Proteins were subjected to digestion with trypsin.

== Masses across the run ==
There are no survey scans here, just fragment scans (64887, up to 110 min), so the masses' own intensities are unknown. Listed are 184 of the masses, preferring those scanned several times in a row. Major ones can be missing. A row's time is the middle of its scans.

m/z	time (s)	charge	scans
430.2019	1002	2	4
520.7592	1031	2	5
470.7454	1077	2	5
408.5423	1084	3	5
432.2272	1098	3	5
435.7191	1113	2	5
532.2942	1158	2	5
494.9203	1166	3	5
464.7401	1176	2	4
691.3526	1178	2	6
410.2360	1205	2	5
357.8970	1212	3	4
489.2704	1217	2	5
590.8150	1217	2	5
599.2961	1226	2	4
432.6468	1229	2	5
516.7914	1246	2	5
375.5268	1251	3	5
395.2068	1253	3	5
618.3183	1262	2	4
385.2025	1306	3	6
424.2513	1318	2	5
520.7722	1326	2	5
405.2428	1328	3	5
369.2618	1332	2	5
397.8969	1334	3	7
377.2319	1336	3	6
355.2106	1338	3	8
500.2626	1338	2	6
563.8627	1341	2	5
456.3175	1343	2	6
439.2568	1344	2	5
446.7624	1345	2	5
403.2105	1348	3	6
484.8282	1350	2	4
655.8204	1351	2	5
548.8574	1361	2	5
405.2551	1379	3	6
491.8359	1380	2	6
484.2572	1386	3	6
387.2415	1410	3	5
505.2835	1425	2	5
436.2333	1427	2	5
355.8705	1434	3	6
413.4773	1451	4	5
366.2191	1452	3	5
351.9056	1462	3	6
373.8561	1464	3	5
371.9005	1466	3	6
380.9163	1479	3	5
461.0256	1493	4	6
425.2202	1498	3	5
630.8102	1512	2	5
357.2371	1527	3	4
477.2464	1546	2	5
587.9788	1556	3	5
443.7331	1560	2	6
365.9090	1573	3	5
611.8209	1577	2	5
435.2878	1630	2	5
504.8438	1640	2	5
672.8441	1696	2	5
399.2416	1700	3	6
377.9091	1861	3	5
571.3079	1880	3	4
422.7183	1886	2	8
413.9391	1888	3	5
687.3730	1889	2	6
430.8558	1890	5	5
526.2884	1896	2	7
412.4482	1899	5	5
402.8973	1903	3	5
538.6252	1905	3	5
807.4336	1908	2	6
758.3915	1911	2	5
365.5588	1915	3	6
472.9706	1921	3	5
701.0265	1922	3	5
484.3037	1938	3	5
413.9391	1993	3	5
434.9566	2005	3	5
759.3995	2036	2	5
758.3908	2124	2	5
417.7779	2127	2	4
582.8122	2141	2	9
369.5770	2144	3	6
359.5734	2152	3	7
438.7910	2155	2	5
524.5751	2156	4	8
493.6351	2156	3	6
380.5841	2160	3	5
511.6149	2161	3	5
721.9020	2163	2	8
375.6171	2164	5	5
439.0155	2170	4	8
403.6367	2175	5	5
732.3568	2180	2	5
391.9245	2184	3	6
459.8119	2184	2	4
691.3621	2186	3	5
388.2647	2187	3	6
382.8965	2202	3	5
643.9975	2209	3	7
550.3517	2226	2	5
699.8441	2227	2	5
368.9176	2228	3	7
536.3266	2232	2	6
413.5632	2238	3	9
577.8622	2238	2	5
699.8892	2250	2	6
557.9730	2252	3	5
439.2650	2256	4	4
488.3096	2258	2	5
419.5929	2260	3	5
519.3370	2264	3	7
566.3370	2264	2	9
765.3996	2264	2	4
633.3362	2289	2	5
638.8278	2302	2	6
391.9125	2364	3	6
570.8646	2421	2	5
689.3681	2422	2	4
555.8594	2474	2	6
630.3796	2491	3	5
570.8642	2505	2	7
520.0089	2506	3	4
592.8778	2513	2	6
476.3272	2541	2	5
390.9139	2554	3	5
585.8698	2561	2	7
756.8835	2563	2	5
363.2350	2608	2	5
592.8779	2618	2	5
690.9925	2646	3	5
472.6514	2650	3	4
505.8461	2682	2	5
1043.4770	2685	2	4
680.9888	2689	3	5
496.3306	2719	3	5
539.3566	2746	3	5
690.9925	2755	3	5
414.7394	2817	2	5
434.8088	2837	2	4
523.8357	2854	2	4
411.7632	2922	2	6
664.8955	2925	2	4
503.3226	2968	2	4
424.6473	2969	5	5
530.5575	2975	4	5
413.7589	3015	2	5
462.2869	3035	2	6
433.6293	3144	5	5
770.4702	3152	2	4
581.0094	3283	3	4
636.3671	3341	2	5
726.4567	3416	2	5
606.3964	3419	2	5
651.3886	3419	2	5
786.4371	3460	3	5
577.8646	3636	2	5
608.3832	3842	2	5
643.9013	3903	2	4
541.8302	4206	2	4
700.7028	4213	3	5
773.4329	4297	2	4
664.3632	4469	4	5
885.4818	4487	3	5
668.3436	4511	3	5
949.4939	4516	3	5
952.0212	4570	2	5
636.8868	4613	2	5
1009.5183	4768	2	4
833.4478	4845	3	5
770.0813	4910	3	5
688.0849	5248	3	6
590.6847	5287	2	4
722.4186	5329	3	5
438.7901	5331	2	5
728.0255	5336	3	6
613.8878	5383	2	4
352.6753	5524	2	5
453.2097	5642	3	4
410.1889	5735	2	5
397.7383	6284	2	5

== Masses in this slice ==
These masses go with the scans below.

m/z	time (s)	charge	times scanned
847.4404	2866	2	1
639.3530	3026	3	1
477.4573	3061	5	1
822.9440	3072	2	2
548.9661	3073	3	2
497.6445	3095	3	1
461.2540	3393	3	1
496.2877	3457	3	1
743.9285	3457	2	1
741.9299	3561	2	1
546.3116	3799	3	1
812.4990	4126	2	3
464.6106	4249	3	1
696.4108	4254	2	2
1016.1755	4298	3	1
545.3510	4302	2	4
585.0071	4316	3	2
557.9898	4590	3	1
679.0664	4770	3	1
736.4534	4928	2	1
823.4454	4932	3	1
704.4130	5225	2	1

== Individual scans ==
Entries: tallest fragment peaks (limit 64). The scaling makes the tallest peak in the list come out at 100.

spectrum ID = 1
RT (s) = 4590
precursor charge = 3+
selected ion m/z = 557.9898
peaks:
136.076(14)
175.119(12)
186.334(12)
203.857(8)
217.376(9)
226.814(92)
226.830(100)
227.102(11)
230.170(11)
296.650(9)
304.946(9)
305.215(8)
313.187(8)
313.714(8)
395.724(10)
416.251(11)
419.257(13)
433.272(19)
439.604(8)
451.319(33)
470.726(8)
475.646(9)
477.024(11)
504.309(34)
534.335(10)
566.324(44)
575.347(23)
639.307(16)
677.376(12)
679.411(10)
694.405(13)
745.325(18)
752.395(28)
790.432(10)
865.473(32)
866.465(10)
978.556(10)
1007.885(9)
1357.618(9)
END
Peak identities:
- 451.319: y1+
- 694.405: y3+
- 419.257: b1+
- 566.324: b2+
- 679.411: b3+
- 865.473: b5+
- 978.556: b6+
- 677.376: y3-NH3+
- 305.215: whole tag
Best hit: [TMTpro]-NFLEGLQDK[TMTpro]
Chance of being right: 0.90

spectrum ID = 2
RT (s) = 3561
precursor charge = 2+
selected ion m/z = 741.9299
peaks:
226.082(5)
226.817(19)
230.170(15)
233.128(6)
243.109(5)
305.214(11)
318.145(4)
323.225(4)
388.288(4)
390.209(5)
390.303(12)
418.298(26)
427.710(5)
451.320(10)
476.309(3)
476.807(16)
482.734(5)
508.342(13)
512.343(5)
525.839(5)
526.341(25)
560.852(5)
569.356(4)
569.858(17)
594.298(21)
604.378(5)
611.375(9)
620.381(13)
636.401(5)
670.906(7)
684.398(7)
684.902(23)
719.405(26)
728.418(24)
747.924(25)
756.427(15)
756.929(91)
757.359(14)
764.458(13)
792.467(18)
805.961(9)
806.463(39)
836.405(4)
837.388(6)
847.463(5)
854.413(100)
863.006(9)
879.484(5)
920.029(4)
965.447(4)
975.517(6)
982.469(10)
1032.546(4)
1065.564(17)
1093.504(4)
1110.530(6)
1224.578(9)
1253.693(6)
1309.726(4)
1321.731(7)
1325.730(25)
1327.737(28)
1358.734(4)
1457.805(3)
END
Peak identities:
- 451.320: y1+
- 508.342: y2+
- 636.401: y3+
- 764.458: y4+
- 879.484: y5+
- 1065.564: y6+
- 418.298: b1+
- 604.378: b2+
- 719.405: b3+
- 847.463: b4+
- 975.517: b5+
- 1032.546: b6+
- 390.303: a1+
- 305.214: whole tag
Best hit: [TMTpro]-LWDQQGK[TMTpro]
Chance of being right: 0.65
Alternatives: [TMTpro]-IWDQQGK[TMTpro] [0.35]
The sequence fits with Ile and with Leu.

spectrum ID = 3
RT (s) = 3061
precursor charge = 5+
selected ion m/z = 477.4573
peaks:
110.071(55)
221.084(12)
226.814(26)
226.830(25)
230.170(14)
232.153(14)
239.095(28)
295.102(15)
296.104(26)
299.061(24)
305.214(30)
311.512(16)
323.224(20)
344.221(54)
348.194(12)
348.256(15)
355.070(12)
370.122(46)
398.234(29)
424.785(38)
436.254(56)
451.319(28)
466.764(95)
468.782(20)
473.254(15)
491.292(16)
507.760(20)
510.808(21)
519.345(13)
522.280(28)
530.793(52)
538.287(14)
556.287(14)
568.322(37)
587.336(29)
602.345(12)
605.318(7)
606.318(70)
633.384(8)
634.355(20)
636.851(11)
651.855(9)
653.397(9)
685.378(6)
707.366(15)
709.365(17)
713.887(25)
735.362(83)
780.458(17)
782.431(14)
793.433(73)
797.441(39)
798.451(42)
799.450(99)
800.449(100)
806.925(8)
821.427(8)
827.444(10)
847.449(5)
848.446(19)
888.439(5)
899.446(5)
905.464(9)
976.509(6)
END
Peak identities:
- 451.319: y1+
- 424.785: y5++
- 510.808: y7++
- 568.322: y8++
- 636.851: y9++
- 685.378: y10++
- 713.887: y11++
- 806.925: y12++
- 538.287: y12+++
- 436.254: b1+
- 634.355: b3+
- 507.760: b6++
- 556.287: b7++
- 110.071: imm(H)
- 305.214: whole tag
Best hit: [TMTpro]-MPTHWGPHDGDAGIRK[TMTpro]
Chance of being right: 0.99

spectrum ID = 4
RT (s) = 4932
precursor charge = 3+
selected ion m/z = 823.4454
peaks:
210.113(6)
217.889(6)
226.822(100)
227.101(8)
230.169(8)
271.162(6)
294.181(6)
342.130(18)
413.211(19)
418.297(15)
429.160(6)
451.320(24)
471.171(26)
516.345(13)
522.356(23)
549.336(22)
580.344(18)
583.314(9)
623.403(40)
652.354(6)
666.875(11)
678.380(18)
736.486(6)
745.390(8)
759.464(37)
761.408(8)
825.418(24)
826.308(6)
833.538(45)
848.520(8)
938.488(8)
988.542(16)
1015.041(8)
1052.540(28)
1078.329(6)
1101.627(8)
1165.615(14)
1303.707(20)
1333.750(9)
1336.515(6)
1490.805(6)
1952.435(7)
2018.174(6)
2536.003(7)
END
Peak identities:
- 451.320: y1+
- 522.356: y2+
- 623.403: y3+
- 736.486: y4+
- 833.538: y5+
- 1303.707: y9+
- 652.354: y9++
- 418.297: b1+
- 549.336: b2+
- 678.380: b3+
- 825.418: b4+
- 1052.540: b6+
- 1165.615: b7+
- 988.542: b6-CH4SO+
- 1101.627: b7-CH4SO+
- 227.101: PE internal
- 342.130: PED internal
- 471.171: PEDE internal
Best hit: [TMTpro]-IMEM[Oxidation]LNIPEDEPITAK[TMTpro]
Chance of being right: 0.99

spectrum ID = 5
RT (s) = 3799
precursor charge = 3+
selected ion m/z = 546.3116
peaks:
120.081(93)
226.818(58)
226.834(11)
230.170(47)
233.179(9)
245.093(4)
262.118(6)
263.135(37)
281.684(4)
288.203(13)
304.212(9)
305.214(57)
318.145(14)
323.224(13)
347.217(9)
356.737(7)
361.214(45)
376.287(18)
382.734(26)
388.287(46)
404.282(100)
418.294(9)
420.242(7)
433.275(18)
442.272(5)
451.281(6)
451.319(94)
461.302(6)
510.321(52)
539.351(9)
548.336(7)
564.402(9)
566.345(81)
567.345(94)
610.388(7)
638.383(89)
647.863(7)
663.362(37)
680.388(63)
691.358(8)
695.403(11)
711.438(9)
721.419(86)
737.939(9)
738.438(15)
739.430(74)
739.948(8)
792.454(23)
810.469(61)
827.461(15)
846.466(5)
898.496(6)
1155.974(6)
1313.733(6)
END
Peak identities:
- 451.319: y1+
- 566.345: y2+
- 680.388: y3+
- 827.461: y4+
- 898.496: y5+
- 404.282: b1+
- 567.345: b2+
- 638.383: b3+
- 739.430: b4+
- 810.469: b5+
- 548.336: y2-H2O+
- 663.362: y3-NH3+
- 721.419: b4-H2O+
- 792.454: b5-H2O+
- 376.287: a1+
- 539.351: a2+
- 610.388: a3+
- 711.438: a4+
- 262.118: FN internal
- 120.081: imm(F)
- 305.214: whole tag
Best hit: [TMTpro]-VYATAFNDK[TMTpro]
Chance of being right: 0.99

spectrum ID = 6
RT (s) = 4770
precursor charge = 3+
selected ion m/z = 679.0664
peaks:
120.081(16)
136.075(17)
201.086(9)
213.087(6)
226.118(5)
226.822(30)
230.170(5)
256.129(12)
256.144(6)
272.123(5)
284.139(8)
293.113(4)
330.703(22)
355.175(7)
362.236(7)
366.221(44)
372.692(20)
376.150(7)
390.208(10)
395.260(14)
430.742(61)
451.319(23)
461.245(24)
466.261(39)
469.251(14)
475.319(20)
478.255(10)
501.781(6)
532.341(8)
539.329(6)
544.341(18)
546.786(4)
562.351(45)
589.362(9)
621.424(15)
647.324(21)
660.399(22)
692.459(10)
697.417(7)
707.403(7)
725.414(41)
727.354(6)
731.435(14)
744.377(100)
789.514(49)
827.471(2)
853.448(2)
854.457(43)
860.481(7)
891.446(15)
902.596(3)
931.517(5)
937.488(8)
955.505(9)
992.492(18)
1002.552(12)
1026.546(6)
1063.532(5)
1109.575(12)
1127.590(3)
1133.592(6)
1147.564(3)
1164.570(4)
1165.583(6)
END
Peak identities:
- 451.319: y1+
- 621.424: y3+
- 692.459: y4+
- 789.514: y5+
- 395.260: y5++
- 902.596: y6+
- 362.236: b1+
- 532.341: b3+
- 589.362: b4+
- 660.399: b5+
- 731.435: b6+
- 860.481: b7+
- 931.517: b8+
- 1002.552: b9+
- 1133.592: b10+
- 226.118: PAG internal
- 272.123: AAE internal
Best hit: [TMTpro]-GAVGAAEAAMIPAGLK[TMTpro]
Chance of being right: 0.99

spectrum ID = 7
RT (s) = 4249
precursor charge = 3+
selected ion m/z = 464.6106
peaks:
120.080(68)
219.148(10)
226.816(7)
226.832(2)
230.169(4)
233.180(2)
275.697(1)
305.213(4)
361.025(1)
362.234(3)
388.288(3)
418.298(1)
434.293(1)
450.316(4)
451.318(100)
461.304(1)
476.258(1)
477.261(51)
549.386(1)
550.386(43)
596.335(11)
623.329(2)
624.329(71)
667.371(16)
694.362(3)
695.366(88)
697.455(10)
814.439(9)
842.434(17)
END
Peak identities:
- 451.318: y1+
- 550.386: y2+
- 275.697: y2++
- 697.455: y3+
- 362.234: b1+
- 477.261: b2+
- 624.329: b3+
- 695.366: b4+
- 842.434: b5+
- 434.293: y1-NH3+
- 596.335: a3+
- 667.371: a4+
- 814.439: a5+
- 120.080: imm(F)
- 305.213: whole tag
Best hit: [TMTpro]-GDFAFVK[TMTpro]
Chance of being right: 0.99

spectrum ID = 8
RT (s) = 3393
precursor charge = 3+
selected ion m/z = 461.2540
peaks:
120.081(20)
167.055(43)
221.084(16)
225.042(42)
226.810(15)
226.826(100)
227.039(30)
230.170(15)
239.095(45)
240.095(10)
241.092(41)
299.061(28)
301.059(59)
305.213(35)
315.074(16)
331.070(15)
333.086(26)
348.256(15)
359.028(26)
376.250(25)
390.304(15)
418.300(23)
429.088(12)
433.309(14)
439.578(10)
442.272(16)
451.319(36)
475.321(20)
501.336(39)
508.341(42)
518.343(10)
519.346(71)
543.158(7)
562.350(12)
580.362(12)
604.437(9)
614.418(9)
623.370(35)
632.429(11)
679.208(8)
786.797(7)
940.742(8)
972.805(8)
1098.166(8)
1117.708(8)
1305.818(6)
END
Peak identities: no assignments
Best hit: not identified

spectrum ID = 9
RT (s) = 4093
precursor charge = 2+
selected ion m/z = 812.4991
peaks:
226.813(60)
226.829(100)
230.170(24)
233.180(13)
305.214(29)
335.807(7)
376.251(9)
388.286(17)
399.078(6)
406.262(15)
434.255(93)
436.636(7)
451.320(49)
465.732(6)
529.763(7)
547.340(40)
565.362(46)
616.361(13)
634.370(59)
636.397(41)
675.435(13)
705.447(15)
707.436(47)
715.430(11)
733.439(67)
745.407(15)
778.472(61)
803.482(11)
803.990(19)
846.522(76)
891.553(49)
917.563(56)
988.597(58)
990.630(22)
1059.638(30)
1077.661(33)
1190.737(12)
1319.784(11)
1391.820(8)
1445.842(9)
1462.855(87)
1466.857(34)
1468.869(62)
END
Peak identities:
- 451.320: y1+
- 565.362: y2+
- 636.397: y3+
- 707.436: y4+
- 778.472: y5+
- 891.553: y6+
- 990.630: y7+
- 1077.661: y8+
- 1190.737: y9+
- 434.255: b1+
- 547.340: b2+
- 634.370: b3+
- 733.439: b4+
- 846.522: b5+
- 917.563: b6+
- 988.597: b7+
- 1059.638: b8+
- 616.361: b3-H2O+
- 715.430: b4-H2O+
- 406.262: a1+
- 705.447: a4+
- 803.482: precursor-H2O++
- 803.990: precursor-NH3++
- 305.214: whole tag
Best hit: [TMTpro]-EISVLAAANK[TMTpro]
Chance of being right: 0.99

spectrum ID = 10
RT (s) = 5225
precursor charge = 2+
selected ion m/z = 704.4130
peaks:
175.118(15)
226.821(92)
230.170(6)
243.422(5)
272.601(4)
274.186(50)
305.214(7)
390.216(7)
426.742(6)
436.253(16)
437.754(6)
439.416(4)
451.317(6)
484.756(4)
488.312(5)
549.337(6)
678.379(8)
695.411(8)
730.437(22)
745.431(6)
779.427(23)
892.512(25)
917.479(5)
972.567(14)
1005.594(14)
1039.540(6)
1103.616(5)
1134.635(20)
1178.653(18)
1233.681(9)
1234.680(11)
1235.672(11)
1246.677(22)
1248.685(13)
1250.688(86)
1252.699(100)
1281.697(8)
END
Peak identities:
- 175.118: y1+
- 274.186: y2+
- 730.437: y6+
- 972.567: y8+
- 436.253: b1+
- 549.337: b2+
- 678.379: b3+
- 779.427: b4+
- 892.512: b5+
- 1005.594: b6+
- 1134.635: b7+
- 695.411: precursor-H2O++
- 305.214: whole tag
Best hit: [TMTpro]-MIETLLEVR
Chance of being right: 0.99

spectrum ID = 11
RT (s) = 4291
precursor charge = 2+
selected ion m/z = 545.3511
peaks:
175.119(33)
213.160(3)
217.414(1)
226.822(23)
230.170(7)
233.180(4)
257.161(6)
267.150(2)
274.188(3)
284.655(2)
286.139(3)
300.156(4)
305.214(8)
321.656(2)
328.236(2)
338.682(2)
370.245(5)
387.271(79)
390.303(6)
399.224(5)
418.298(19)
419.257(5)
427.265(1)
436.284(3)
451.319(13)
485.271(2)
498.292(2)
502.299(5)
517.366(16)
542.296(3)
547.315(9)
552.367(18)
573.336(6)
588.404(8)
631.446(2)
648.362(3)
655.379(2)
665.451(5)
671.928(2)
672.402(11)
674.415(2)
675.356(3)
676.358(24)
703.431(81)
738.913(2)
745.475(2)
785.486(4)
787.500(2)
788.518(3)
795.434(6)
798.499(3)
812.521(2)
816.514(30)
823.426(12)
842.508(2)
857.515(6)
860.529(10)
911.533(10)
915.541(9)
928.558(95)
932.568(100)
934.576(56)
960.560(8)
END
Peak identities:
- 175.119: y1+
- 274.188: y2+
- 387.271: y3+
- 502.299: y4+
- 573.336: y5+
- 672.402: y6+
- 418.298: b1+
- 517.366: b2+
- 588.404: b3+
- 703.431: b4+
- 816.514: b5+
- 257.161: y2-NH3+
- 370.245: y3-NH3+
- 485.271: y4-NH3+
- 655.379: y6-NH3+
- 798.499: b5-H2O+
- 390.303: a1+
- 788.518: a5+
- 286.139: VAD internal
- 300.156: ADL internal
- 399.224: VADL internal
- 305.214: whole tag
Best hit: [TMTpro]-LVADLVR
Chance of being right: 0.99

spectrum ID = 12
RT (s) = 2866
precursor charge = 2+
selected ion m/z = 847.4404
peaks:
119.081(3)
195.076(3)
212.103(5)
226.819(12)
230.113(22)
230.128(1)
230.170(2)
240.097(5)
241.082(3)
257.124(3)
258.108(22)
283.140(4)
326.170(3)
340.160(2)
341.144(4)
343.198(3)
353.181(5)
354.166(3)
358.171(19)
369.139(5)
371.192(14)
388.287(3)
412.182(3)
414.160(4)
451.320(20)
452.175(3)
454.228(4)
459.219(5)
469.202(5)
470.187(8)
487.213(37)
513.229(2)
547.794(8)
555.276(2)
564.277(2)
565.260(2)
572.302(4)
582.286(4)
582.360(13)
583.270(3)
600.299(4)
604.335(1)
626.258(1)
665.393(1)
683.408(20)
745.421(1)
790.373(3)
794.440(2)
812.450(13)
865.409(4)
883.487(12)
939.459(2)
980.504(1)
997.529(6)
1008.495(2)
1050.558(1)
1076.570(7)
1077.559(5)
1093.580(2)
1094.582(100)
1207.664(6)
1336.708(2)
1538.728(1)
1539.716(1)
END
Peak identities:
- 451.320: y1+
- 582.360: y2+
- 683.408: y3+
- 812.450: y4+
- 883.487: y5+
- 997.529: y6+
- 1094.582: y7+
- 547.794: y7++
- 1207.664: y8+
- 604.335: y8++
- 1336.708: y9+
- 230.113: b2+
- 358.171: b3+
- 487.213: b4+
- 600.299: b5+
- 665.393: y3-H2O+
- 794.440: y4-H2O+
- 980.504: y6-NH3+
- 1076.570: y7-H2O+
- 1077.559: y7-NH3+
- 212.103: b2-H2O+
- 340.160: b3-H2O+
- 341.144: b3-NH3+
- 469.202: b4-H2O+
- 470.187: b4-NH3+
- 582.286: b5-H2O+
- 583.270: b5-NH3+
- 865.409: b8-NH3+
- 459.219: a4+
- 572.302: a5+
- 240.097: QE-H2O internal
- 257.124: QQ internal
- 258.108: QE internal
- 283.140: PNA internal
- 353.181: QEI-H2O internal
- 371.192: QEI internal
- 412.182: PNAE internal
- 454.228: EIPN internal
- 513.229: PNAET internal
Best hit: TQQEIPNAETMK[TMTpro]
Chance of being right: 0.99

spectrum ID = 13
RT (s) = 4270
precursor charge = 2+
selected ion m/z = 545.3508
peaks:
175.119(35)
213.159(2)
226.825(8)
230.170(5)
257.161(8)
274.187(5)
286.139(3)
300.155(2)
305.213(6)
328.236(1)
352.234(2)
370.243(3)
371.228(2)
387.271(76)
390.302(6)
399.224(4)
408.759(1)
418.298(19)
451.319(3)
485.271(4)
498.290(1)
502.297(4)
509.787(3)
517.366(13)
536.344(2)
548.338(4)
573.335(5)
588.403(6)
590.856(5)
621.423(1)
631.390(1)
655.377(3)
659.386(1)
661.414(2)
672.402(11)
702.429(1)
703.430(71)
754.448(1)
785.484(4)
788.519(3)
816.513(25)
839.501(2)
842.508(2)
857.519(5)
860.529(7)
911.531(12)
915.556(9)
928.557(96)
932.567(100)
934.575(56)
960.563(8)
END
Same precursor as scan 11 and at about the same time. Shared peaks include scan 11's b4+, b5+, y1+, y2+, y3+, y4+, y5+ and y6+.
Peak identities:
- 175.119: y1+
- 274.187: y2+
- 387.271: y3+
- 502.297: y4+
- 573.335: y5+
- 672.402: y6+
- 418.298: b1+
- 517.366: b2+
- 588.403: b3+
- 703.430: b4+
- 816.513: b5+
- 257.161: y2-NH3+
- 370.243: y3-NH3+
- 485.271: y4-NH3+
- 655.377: y6-NH3+
- 390.302: a1+
- 788.519: a5+
- 536.344: precursor-H2O++
- 213.159: LV internal
- 286.139: VAD internal
- 300.155: ADL internal
- 399.224: VADL internal
- 305.213: whole tag
Best hit: [TMTpro]-LVADLVR
Chance of being right: 0.99

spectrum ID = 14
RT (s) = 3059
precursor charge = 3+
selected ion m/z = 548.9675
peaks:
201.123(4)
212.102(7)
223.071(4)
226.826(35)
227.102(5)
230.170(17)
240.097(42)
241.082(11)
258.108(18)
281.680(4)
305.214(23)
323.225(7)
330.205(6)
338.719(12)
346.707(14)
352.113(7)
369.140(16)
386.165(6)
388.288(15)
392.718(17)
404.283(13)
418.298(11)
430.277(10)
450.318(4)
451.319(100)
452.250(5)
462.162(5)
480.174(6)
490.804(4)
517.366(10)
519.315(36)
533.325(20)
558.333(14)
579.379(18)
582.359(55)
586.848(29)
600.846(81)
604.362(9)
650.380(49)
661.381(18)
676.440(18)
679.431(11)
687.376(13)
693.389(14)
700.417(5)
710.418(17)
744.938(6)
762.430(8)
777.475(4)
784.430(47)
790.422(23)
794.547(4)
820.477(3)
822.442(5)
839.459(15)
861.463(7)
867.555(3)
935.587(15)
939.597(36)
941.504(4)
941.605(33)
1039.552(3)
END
Peak identities:
- 430.277: y4+
- 558.333: y5+
- 687.376: y6+
- 784.430: y7+
- 392.718: y7++
- 404.283: b1+
- 533.325: b2+
- 604.362: b3+
- 661.381: b4+
- 790.422: b5+
- 861.463: b6+
- 762.430: a5+
- 305.214: whole tag
Best hit: [TMTpro]-VEAGEAPEQALAR
Chance of being right: 0.99

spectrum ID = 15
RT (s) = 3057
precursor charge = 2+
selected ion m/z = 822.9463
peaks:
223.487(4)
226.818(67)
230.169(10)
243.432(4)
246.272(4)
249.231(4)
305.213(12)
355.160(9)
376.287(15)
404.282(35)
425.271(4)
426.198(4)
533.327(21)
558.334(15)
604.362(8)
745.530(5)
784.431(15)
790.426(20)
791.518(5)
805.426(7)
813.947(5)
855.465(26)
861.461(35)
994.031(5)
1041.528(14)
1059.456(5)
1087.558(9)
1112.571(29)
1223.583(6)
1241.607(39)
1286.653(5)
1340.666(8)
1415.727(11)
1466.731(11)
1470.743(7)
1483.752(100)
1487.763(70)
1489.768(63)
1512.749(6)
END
Same neutral mass as scan 14, at another charge and at about the same time. The peaks in common include scan 14's b1+, b2+, b3+, b5+, b6+, y5+ and y7+.
Peak identities:
- 558.334: y5+
- 784.431: y7+
- 855.465: y8+
- 1041.528: y10+
- 1112.571: y11+
- 1241.607: y12+
- 404.282: b1+
- 533.327: b2+
- 604.362: b3+
- 790.426: b5+
- 861.461: b6+
- 1087.558: b8+
- 1286.653: b10+
- 376.287: a1+
- 813.947: precursor-H2O++
- 355.160: PEQ internal
- 426.198: APEQ internal
- 305.213: whole tag
Best hit: [TMTpro]-VEAGEAPEQALAR
Chance of being right: 0.99

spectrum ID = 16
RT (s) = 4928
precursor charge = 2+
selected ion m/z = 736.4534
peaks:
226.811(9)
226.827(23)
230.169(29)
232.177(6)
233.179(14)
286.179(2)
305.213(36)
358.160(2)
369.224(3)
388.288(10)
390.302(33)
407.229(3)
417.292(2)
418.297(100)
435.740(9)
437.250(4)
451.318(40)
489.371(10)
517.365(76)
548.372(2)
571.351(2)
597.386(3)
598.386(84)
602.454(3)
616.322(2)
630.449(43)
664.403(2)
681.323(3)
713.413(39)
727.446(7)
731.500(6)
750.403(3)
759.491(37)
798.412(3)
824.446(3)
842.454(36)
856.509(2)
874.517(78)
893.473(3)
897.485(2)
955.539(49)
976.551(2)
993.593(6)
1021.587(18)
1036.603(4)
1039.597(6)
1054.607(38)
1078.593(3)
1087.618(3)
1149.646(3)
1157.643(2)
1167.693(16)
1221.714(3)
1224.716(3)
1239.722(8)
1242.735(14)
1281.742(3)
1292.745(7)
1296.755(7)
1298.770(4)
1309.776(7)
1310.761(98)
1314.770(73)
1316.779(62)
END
Peak identities:
- 451.318: y1+
- 598.386: y2+
- 713.413: y3+
- 842.454: y4+
- 955.539: y5+
- 1054.607: y6+
- 418.297: b1+
- 517.365: b2+
- 630.449: b3+
- 759.491: b4+
- 874.517: b5+
- 1021.587: b6+
- 824.446: y4-H2O+
- 1036.603: y6-H2O+
- 856.509: b5-H2O+
- 390.302: a1+
- 489.371: a2+
- 602.454: a3+
- 731.500: a4+
- 993.593: a6+
- 727.446: precursor-H2O++
- 358.160: LED internal
- 305.213: whole tag
Best hit: [TMTpro]-LVLEDFK[TMTpro]
Chance of being right: 0.99

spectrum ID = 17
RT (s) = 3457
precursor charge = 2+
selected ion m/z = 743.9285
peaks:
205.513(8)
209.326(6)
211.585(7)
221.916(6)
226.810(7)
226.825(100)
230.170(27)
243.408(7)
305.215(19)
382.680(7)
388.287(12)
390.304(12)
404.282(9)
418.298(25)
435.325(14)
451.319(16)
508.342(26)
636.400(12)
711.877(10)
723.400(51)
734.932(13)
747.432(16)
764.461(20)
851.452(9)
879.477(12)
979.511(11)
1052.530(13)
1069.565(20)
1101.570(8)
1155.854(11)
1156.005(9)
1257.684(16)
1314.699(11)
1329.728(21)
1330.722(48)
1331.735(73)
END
Peak identities:
- 451.319: y1+
- 508.342: y2+
- 636.400: y3+
- 764.461: y4+
- 879.477: y5+
- 1069.565: y6+
- 418.298: b1+
- 723.400: b3+
- 851.452: b4+
- 979.511: b5+
- 747.432: y4-NH3+
- 1052.530: y6-NH3+
- 390.304: a1+
- 734.932: precursor-H2O++
- 305.215: whole tag
Best hit: [TMTpro]-LW[Trp->Kynurenin]DQQGK[TMTpro]
Chance of being right: 0.90

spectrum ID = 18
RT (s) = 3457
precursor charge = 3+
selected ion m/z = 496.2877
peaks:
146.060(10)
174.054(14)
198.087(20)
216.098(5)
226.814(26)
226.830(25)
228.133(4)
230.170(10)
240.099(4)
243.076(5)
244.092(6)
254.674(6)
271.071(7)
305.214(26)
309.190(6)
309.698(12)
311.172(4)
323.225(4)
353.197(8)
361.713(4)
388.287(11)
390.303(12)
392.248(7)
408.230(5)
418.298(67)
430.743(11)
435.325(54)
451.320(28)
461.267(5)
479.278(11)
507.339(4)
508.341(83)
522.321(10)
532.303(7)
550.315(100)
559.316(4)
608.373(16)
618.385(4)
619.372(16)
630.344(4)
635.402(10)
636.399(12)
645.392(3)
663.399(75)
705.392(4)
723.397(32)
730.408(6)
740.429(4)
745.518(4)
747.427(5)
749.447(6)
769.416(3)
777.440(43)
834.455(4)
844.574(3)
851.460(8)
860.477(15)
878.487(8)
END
Same neutral mass as scan 17, in a different charge state and at about the same time. Shared peaks include that scan's b1+, b3+, b4+, y1+, y2+ and y3+.
Peak identities:
- 451.320: y1+
- 508.341: y2+
- 254.674: y2++
- 636.399: y3+
- 418.298: b1+
- 608.373: b2+
- 723.397: b3+
- 851.460: b4+
- 618.385: y3-H2O+
- 619.372: y3-NH3+
- 747.427: y4-NH3+
- 705.392: b3-H2O+
- 390.303: a1+
- 305.214: whole tag
Best hit: [TMTpro]-LW[Trp->Kynurenin]DQQGK[TMTpro]
Chance of being right: 0.90

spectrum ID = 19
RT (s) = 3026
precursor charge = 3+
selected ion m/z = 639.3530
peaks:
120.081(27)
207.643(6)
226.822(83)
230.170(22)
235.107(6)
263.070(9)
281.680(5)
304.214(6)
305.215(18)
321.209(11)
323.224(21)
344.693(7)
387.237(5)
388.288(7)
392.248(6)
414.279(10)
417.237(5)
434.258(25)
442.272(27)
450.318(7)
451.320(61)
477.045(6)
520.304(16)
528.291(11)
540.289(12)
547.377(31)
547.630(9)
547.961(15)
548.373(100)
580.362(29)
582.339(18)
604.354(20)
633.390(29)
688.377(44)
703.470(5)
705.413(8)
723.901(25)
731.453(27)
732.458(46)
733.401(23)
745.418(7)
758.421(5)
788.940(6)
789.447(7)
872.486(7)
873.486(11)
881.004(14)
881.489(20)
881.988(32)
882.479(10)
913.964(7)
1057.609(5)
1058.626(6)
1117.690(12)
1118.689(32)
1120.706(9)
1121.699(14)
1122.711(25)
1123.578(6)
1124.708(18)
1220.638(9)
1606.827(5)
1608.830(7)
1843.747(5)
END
Peak identities: no assignments
Best hit: unidentified

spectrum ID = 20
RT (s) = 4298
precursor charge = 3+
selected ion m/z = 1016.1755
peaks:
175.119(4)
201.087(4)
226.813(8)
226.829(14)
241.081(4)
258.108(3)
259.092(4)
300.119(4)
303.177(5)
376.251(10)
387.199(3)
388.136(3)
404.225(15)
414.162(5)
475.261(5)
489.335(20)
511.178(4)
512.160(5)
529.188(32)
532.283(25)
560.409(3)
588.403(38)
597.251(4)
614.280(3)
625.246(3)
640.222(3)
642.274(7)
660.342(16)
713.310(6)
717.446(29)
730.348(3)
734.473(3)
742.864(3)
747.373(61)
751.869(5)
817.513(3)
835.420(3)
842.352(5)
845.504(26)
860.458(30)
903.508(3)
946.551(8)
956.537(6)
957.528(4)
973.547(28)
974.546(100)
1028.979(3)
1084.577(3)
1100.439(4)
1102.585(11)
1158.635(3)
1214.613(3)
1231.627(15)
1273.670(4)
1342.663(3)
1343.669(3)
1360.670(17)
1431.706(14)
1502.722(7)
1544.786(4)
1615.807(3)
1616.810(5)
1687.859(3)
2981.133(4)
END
Peak identities:
- 175.119: y1+
- 303.177: y2+
- 404.225: y3+
- 475.261: y4+
- 532.283: y5+
- 660.342: y6+
- 747.373: y7+
- 860.458: y8+
- 973.547: y9+
- 1102.585: y10+
- 1231.627: y11+
- 1360.670: y12+
- 1431.706: y13+
- 1544.786: y14+
- 376.251: b1+
- 489.335: b2+
- 588.403: b3+
- 717.446: b4+
- 845.504: b5+
- 974.546: b6+
- 1158.635: b8+
- 1502.722: b11+
- 1615.807: b12+
- 387.199: y3-NH3+
- 730.348: y7-NH3+
- 1084.577: y10-H2O+
- 1342.663: y12-H2O+
- 956.537: b6-H2O+
- 957.528: b6-NH3+
- 560.409: a3+
- 817.513: a5+
- 946.551: a6+
- 201.087: AE internal
- 241.081: EE-H2O internal
- 258.108: EQ internal
- 259.092: EE internal
- 300.119: PSD internal
- 388.136: EEE internal
- 414.162: PSDN internal
- 529.188: PSDND internal
- 642.274: PSDNDL internal
- 1343.669: y12-H2O+ M+1
- 1616.810: b12+ M+1
Best hit: [TMTpro]-ALVEQEPSDNDLAEEELLSQGATQR
Chance of being right: 0.99

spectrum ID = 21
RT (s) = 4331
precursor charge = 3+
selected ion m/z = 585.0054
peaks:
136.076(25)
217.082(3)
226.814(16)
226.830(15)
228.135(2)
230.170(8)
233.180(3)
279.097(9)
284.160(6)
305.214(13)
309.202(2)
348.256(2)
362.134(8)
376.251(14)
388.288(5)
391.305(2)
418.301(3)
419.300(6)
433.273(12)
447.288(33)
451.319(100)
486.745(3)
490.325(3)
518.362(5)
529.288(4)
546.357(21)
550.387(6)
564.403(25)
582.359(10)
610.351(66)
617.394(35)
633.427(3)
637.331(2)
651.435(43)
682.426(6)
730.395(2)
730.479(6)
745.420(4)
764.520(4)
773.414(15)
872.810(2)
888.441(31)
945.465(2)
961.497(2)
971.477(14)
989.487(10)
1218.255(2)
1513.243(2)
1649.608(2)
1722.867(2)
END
Peak identities:
- 451.319: y1+
- 564.403: y2+
- 651.435: y3+
- 764.520: y4+
- 376.251: b1+
- 447.288: b2+
- 610.351: b3+
- 773.414: b4+
- 888.441: b5+
- 989.487: b6+
- 633.427: y3-H2O+
- 971.477: b6-H2O+
- 348.256: a1+
- 582.359: a3+
- 745.420: a4+
- 961.497: a6+
- 217.082: DT internal
- 279.097: YD internal
- 136.076: imm(Y)
- 305.214: whole tag
Best hit: [TMTpro]-AAYYDTLSLK[TMTpro]
Chance of being right: 0.99

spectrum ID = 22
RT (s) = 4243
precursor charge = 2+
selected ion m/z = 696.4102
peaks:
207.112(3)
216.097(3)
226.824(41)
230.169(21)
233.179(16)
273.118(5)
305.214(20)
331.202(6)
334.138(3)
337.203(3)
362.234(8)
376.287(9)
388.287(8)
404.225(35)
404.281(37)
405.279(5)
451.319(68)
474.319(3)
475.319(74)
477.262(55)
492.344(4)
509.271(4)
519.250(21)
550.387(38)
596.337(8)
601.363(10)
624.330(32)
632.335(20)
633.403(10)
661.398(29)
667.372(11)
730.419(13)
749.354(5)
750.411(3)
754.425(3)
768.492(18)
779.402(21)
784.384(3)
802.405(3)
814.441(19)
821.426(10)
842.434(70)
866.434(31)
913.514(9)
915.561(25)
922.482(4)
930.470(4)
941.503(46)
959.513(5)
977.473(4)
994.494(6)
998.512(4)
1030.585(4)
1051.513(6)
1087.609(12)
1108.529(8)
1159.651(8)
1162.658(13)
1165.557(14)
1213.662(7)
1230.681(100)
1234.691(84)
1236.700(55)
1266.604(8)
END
Same neutral mass as scan 7, at another charge and at about the same time. The peaks in common include scan 7's b1+, b2+, b3+, b5+, y1+ and y2+.
Peak identities:
- 451.319: y1+
- 550.387: y2+
- 768.492: y4+
- 915.561: y5+
- 1030.585: y6+
- 362.234: b1+
- 477.262: b2+
- 624.330: b3+
- 842.434: b5+
- 941.503: b6+
- 596.337: a3+
- 814.441: a5+
- 334.138: DFA internal
- 305.214: whole tag
Best hit: [TMTpro]-GDFAFVK[TMTpro]
Chance of being right: 0.98

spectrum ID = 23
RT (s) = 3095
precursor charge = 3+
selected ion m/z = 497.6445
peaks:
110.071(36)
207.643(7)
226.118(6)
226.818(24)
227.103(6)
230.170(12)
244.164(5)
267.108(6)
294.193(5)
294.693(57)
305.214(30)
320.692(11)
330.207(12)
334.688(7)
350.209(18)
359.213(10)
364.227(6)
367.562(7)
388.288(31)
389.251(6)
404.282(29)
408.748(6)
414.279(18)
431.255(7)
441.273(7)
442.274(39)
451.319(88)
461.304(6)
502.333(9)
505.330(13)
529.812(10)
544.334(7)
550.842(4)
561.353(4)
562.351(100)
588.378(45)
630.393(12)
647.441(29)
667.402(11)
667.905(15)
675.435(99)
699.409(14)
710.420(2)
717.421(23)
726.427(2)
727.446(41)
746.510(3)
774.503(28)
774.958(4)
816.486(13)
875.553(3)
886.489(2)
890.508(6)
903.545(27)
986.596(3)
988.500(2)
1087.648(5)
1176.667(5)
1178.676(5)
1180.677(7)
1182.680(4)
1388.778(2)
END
Peak identities:
- 451.319: y1+
- 588.378: y2+
- 294.693: y2++
- 717.421: y3+
- 359.213: y3++
- 816.486: y4+
- 408.748: y4++
- 986.596: y6+
- 1087.648: y7+
- 404.282: b1+
- 505.330: b2+
- 562.351: b3+
- 675.435: b4+
- 774.503: b5+
- 903.545: b6+
- 699.409: y3-H2O+
- 350.209: y3-H2O++
- 647.441: a4+
- 746.510: a5+
- 875.553: a6+
- 267.108: EH internal
- 110.071: imm(H)
- 305.214: whole tag
Best hit: [TMTpro]-VTGIVEHK[TMTpro]
Chance of being right: 0.99
Apparently also in the isolation window: [TMTpro]-HPEK[TMTpro]YPQLTIR, charge 4, m/z 498.30; its peaks: y3+ 389.251, y4+ 502.333, y5+ 630.393, y6+ 727.446, y7+ 890.508

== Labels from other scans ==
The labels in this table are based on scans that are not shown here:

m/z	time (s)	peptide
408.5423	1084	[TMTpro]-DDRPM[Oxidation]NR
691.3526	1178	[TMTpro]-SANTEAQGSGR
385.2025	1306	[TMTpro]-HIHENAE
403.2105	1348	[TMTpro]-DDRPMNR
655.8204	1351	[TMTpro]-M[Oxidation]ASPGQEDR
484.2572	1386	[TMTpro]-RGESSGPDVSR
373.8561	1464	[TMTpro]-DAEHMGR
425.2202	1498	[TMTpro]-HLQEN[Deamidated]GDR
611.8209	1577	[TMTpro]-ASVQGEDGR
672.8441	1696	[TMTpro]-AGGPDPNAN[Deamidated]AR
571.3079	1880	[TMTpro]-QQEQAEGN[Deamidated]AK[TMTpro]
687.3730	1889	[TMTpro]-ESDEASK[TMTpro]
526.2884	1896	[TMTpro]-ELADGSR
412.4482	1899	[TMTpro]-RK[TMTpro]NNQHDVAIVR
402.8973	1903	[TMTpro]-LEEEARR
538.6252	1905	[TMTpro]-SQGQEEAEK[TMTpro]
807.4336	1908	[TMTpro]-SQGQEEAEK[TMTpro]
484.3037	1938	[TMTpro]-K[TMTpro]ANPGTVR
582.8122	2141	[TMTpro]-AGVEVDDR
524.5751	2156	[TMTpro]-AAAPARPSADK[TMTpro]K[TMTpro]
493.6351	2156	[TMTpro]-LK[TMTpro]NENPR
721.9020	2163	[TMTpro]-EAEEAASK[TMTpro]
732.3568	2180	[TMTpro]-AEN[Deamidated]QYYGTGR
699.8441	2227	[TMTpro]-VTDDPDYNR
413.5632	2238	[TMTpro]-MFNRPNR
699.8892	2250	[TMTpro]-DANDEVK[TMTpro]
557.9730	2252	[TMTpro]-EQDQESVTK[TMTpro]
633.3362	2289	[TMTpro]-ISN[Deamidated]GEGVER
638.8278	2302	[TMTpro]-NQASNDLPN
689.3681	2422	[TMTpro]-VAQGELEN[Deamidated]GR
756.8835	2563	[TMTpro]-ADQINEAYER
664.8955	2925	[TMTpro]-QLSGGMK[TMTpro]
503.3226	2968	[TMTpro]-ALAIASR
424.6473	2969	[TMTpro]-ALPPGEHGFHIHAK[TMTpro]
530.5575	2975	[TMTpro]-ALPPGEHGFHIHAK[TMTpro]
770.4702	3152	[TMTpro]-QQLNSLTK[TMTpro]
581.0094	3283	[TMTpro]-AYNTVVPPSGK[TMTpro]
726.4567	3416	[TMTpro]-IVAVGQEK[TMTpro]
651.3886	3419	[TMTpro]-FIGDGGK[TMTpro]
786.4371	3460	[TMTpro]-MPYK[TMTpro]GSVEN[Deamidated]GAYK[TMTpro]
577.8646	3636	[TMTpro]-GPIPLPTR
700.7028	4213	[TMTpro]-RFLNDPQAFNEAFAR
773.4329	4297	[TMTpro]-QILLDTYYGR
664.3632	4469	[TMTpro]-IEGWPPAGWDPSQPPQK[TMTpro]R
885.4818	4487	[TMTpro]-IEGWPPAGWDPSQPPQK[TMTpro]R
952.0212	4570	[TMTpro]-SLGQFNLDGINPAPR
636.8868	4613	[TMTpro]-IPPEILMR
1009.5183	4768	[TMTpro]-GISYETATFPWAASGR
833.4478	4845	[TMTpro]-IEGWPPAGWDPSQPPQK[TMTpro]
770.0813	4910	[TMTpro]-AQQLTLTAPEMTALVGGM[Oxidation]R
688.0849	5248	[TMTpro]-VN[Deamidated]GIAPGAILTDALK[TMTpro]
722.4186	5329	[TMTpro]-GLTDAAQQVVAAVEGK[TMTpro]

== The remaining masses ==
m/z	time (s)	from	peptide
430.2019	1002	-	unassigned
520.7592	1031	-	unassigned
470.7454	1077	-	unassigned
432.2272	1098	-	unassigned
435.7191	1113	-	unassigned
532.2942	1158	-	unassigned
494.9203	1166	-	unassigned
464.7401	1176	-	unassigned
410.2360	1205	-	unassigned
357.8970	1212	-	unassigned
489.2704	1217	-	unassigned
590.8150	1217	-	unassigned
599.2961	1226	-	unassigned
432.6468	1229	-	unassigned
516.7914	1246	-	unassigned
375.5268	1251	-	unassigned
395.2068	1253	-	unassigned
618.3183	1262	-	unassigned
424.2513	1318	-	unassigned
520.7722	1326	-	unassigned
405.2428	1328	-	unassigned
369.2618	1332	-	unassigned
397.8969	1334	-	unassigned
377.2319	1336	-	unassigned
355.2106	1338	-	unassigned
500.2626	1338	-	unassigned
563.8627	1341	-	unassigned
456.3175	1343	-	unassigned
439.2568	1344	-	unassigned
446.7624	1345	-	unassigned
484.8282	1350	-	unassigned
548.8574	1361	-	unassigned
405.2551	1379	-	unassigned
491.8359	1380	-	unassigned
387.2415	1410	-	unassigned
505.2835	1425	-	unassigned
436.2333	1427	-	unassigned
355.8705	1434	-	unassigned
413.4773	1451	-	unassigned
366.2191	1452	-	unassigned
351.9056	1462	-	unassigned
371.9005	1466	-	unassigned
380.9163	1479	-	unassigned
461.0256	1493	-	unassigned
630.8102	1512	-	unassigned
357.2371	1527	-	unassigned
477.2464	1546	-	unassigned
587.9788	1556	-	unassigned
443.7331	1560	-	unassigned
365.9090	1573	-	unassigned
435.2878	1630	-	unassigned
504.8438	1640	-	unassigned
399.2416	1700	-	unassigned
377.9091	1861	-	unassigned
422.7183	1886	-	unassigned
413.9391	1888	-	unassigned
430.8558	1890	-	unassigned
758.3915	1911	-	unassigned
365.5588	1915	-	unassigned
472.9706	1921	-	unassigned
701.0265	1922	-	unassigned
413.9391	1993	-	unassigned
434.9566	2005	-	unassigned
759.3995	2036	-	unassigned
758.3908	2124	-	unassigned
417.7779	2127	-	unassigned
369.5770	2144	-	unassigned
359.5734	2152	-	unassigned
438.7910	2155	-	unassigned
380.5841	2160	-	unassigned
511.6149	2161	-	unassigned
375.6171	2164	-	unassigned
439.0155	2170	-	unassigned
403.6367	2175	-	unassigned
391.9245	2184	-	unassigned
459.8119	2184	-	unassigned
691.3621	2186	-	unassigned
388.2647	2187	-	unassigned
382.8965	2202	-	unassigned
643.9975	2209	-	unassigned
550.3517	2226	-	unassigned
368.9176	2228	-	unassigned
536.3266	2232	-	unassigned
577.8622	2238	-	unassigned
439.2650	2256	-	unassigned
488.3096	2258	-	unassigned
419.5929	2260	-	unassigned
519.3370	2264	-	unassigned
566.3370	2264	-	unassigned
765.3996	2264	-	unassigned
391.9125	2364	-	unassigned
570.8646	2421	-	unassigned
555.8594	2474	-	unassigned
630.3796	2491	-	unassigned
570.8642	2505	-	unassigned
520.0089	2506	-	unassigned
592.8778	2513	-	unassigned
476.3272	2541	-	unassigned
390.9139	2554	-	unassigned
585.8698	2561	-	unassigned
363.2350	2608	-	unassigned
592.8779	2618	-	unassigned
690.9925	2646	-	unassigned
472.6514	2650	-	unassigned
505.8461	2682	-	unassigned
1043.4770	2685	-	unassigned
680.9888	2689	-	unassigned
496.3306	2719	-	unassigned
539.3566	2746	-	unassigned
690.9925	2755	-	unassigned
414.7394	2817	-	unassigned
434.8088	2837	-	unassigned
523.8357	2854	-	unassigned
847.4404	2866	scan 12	TQQEIPNAETMK[TMTpro]
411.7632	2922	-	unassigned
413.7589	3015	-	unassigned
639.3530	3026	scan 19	unassigned
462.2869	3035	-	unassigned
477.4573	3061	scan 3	[TMTpro]-MPTHWGPHDGDAGIRK[TMTpro]
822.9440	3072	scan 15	[TMTpro]-VEAGEAPEQALAR
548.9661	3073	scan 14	[TMTpro]-VEAGEAPEQALAR
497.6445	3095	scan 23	[TMTpro]-VTGIVEHK[TMTpro]
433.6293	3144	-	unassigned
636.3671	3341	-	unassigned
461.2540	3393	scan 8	unassigned
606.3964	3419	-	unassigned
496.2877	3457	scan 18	[TMTpro]-LW[Trp->Kynurenin]DQQGK[TMTpro]
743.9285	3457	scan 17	[TMTpro]-LW[Trp->Kynurenin]DQQGK[TMTpro]
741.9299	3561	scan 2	[TMTpro]-LWDQQGK[TMTpro] (I or L uncertain)
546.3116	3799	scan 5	[TMTpro]-VYATAFNDK[TMTpro]
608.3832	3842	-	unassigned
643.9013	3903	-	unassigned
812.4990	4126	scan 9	[TMTpro]-EISVLAAANK[TMTpro]
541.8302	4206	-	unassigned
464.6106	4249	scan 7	[TMTpro]-GDFAFVK[TMTpro]
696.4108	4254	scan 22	[TMTpro]-GDFAFVK[TMTpro]
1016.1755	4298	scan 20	[TMTpro]-ALVEQEPSDNDLAEEELLSQGATQR
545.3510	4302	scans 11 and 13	[TMTpro]-LVADLVR
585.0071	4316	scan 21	[TMTpro]-AAYYDTLSLK[TMTpro]
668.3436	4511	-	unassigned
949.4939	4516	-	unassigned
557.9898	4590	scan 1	[TMTpro]-NFLEGLQDK[TMTpro]
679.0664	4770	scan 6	[TMTpro]-GAVGAAEAAMIPAGLK[TMTpro]
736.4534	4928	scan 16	[TMTpro]-LVLEDFK[TMTpro]
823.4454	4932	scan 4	[TMTpro]-IMEM[Oxidation]LNIPEDEPITAK[TMTpro]
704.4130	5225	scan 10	[TMTpro]-MIETLLEVR
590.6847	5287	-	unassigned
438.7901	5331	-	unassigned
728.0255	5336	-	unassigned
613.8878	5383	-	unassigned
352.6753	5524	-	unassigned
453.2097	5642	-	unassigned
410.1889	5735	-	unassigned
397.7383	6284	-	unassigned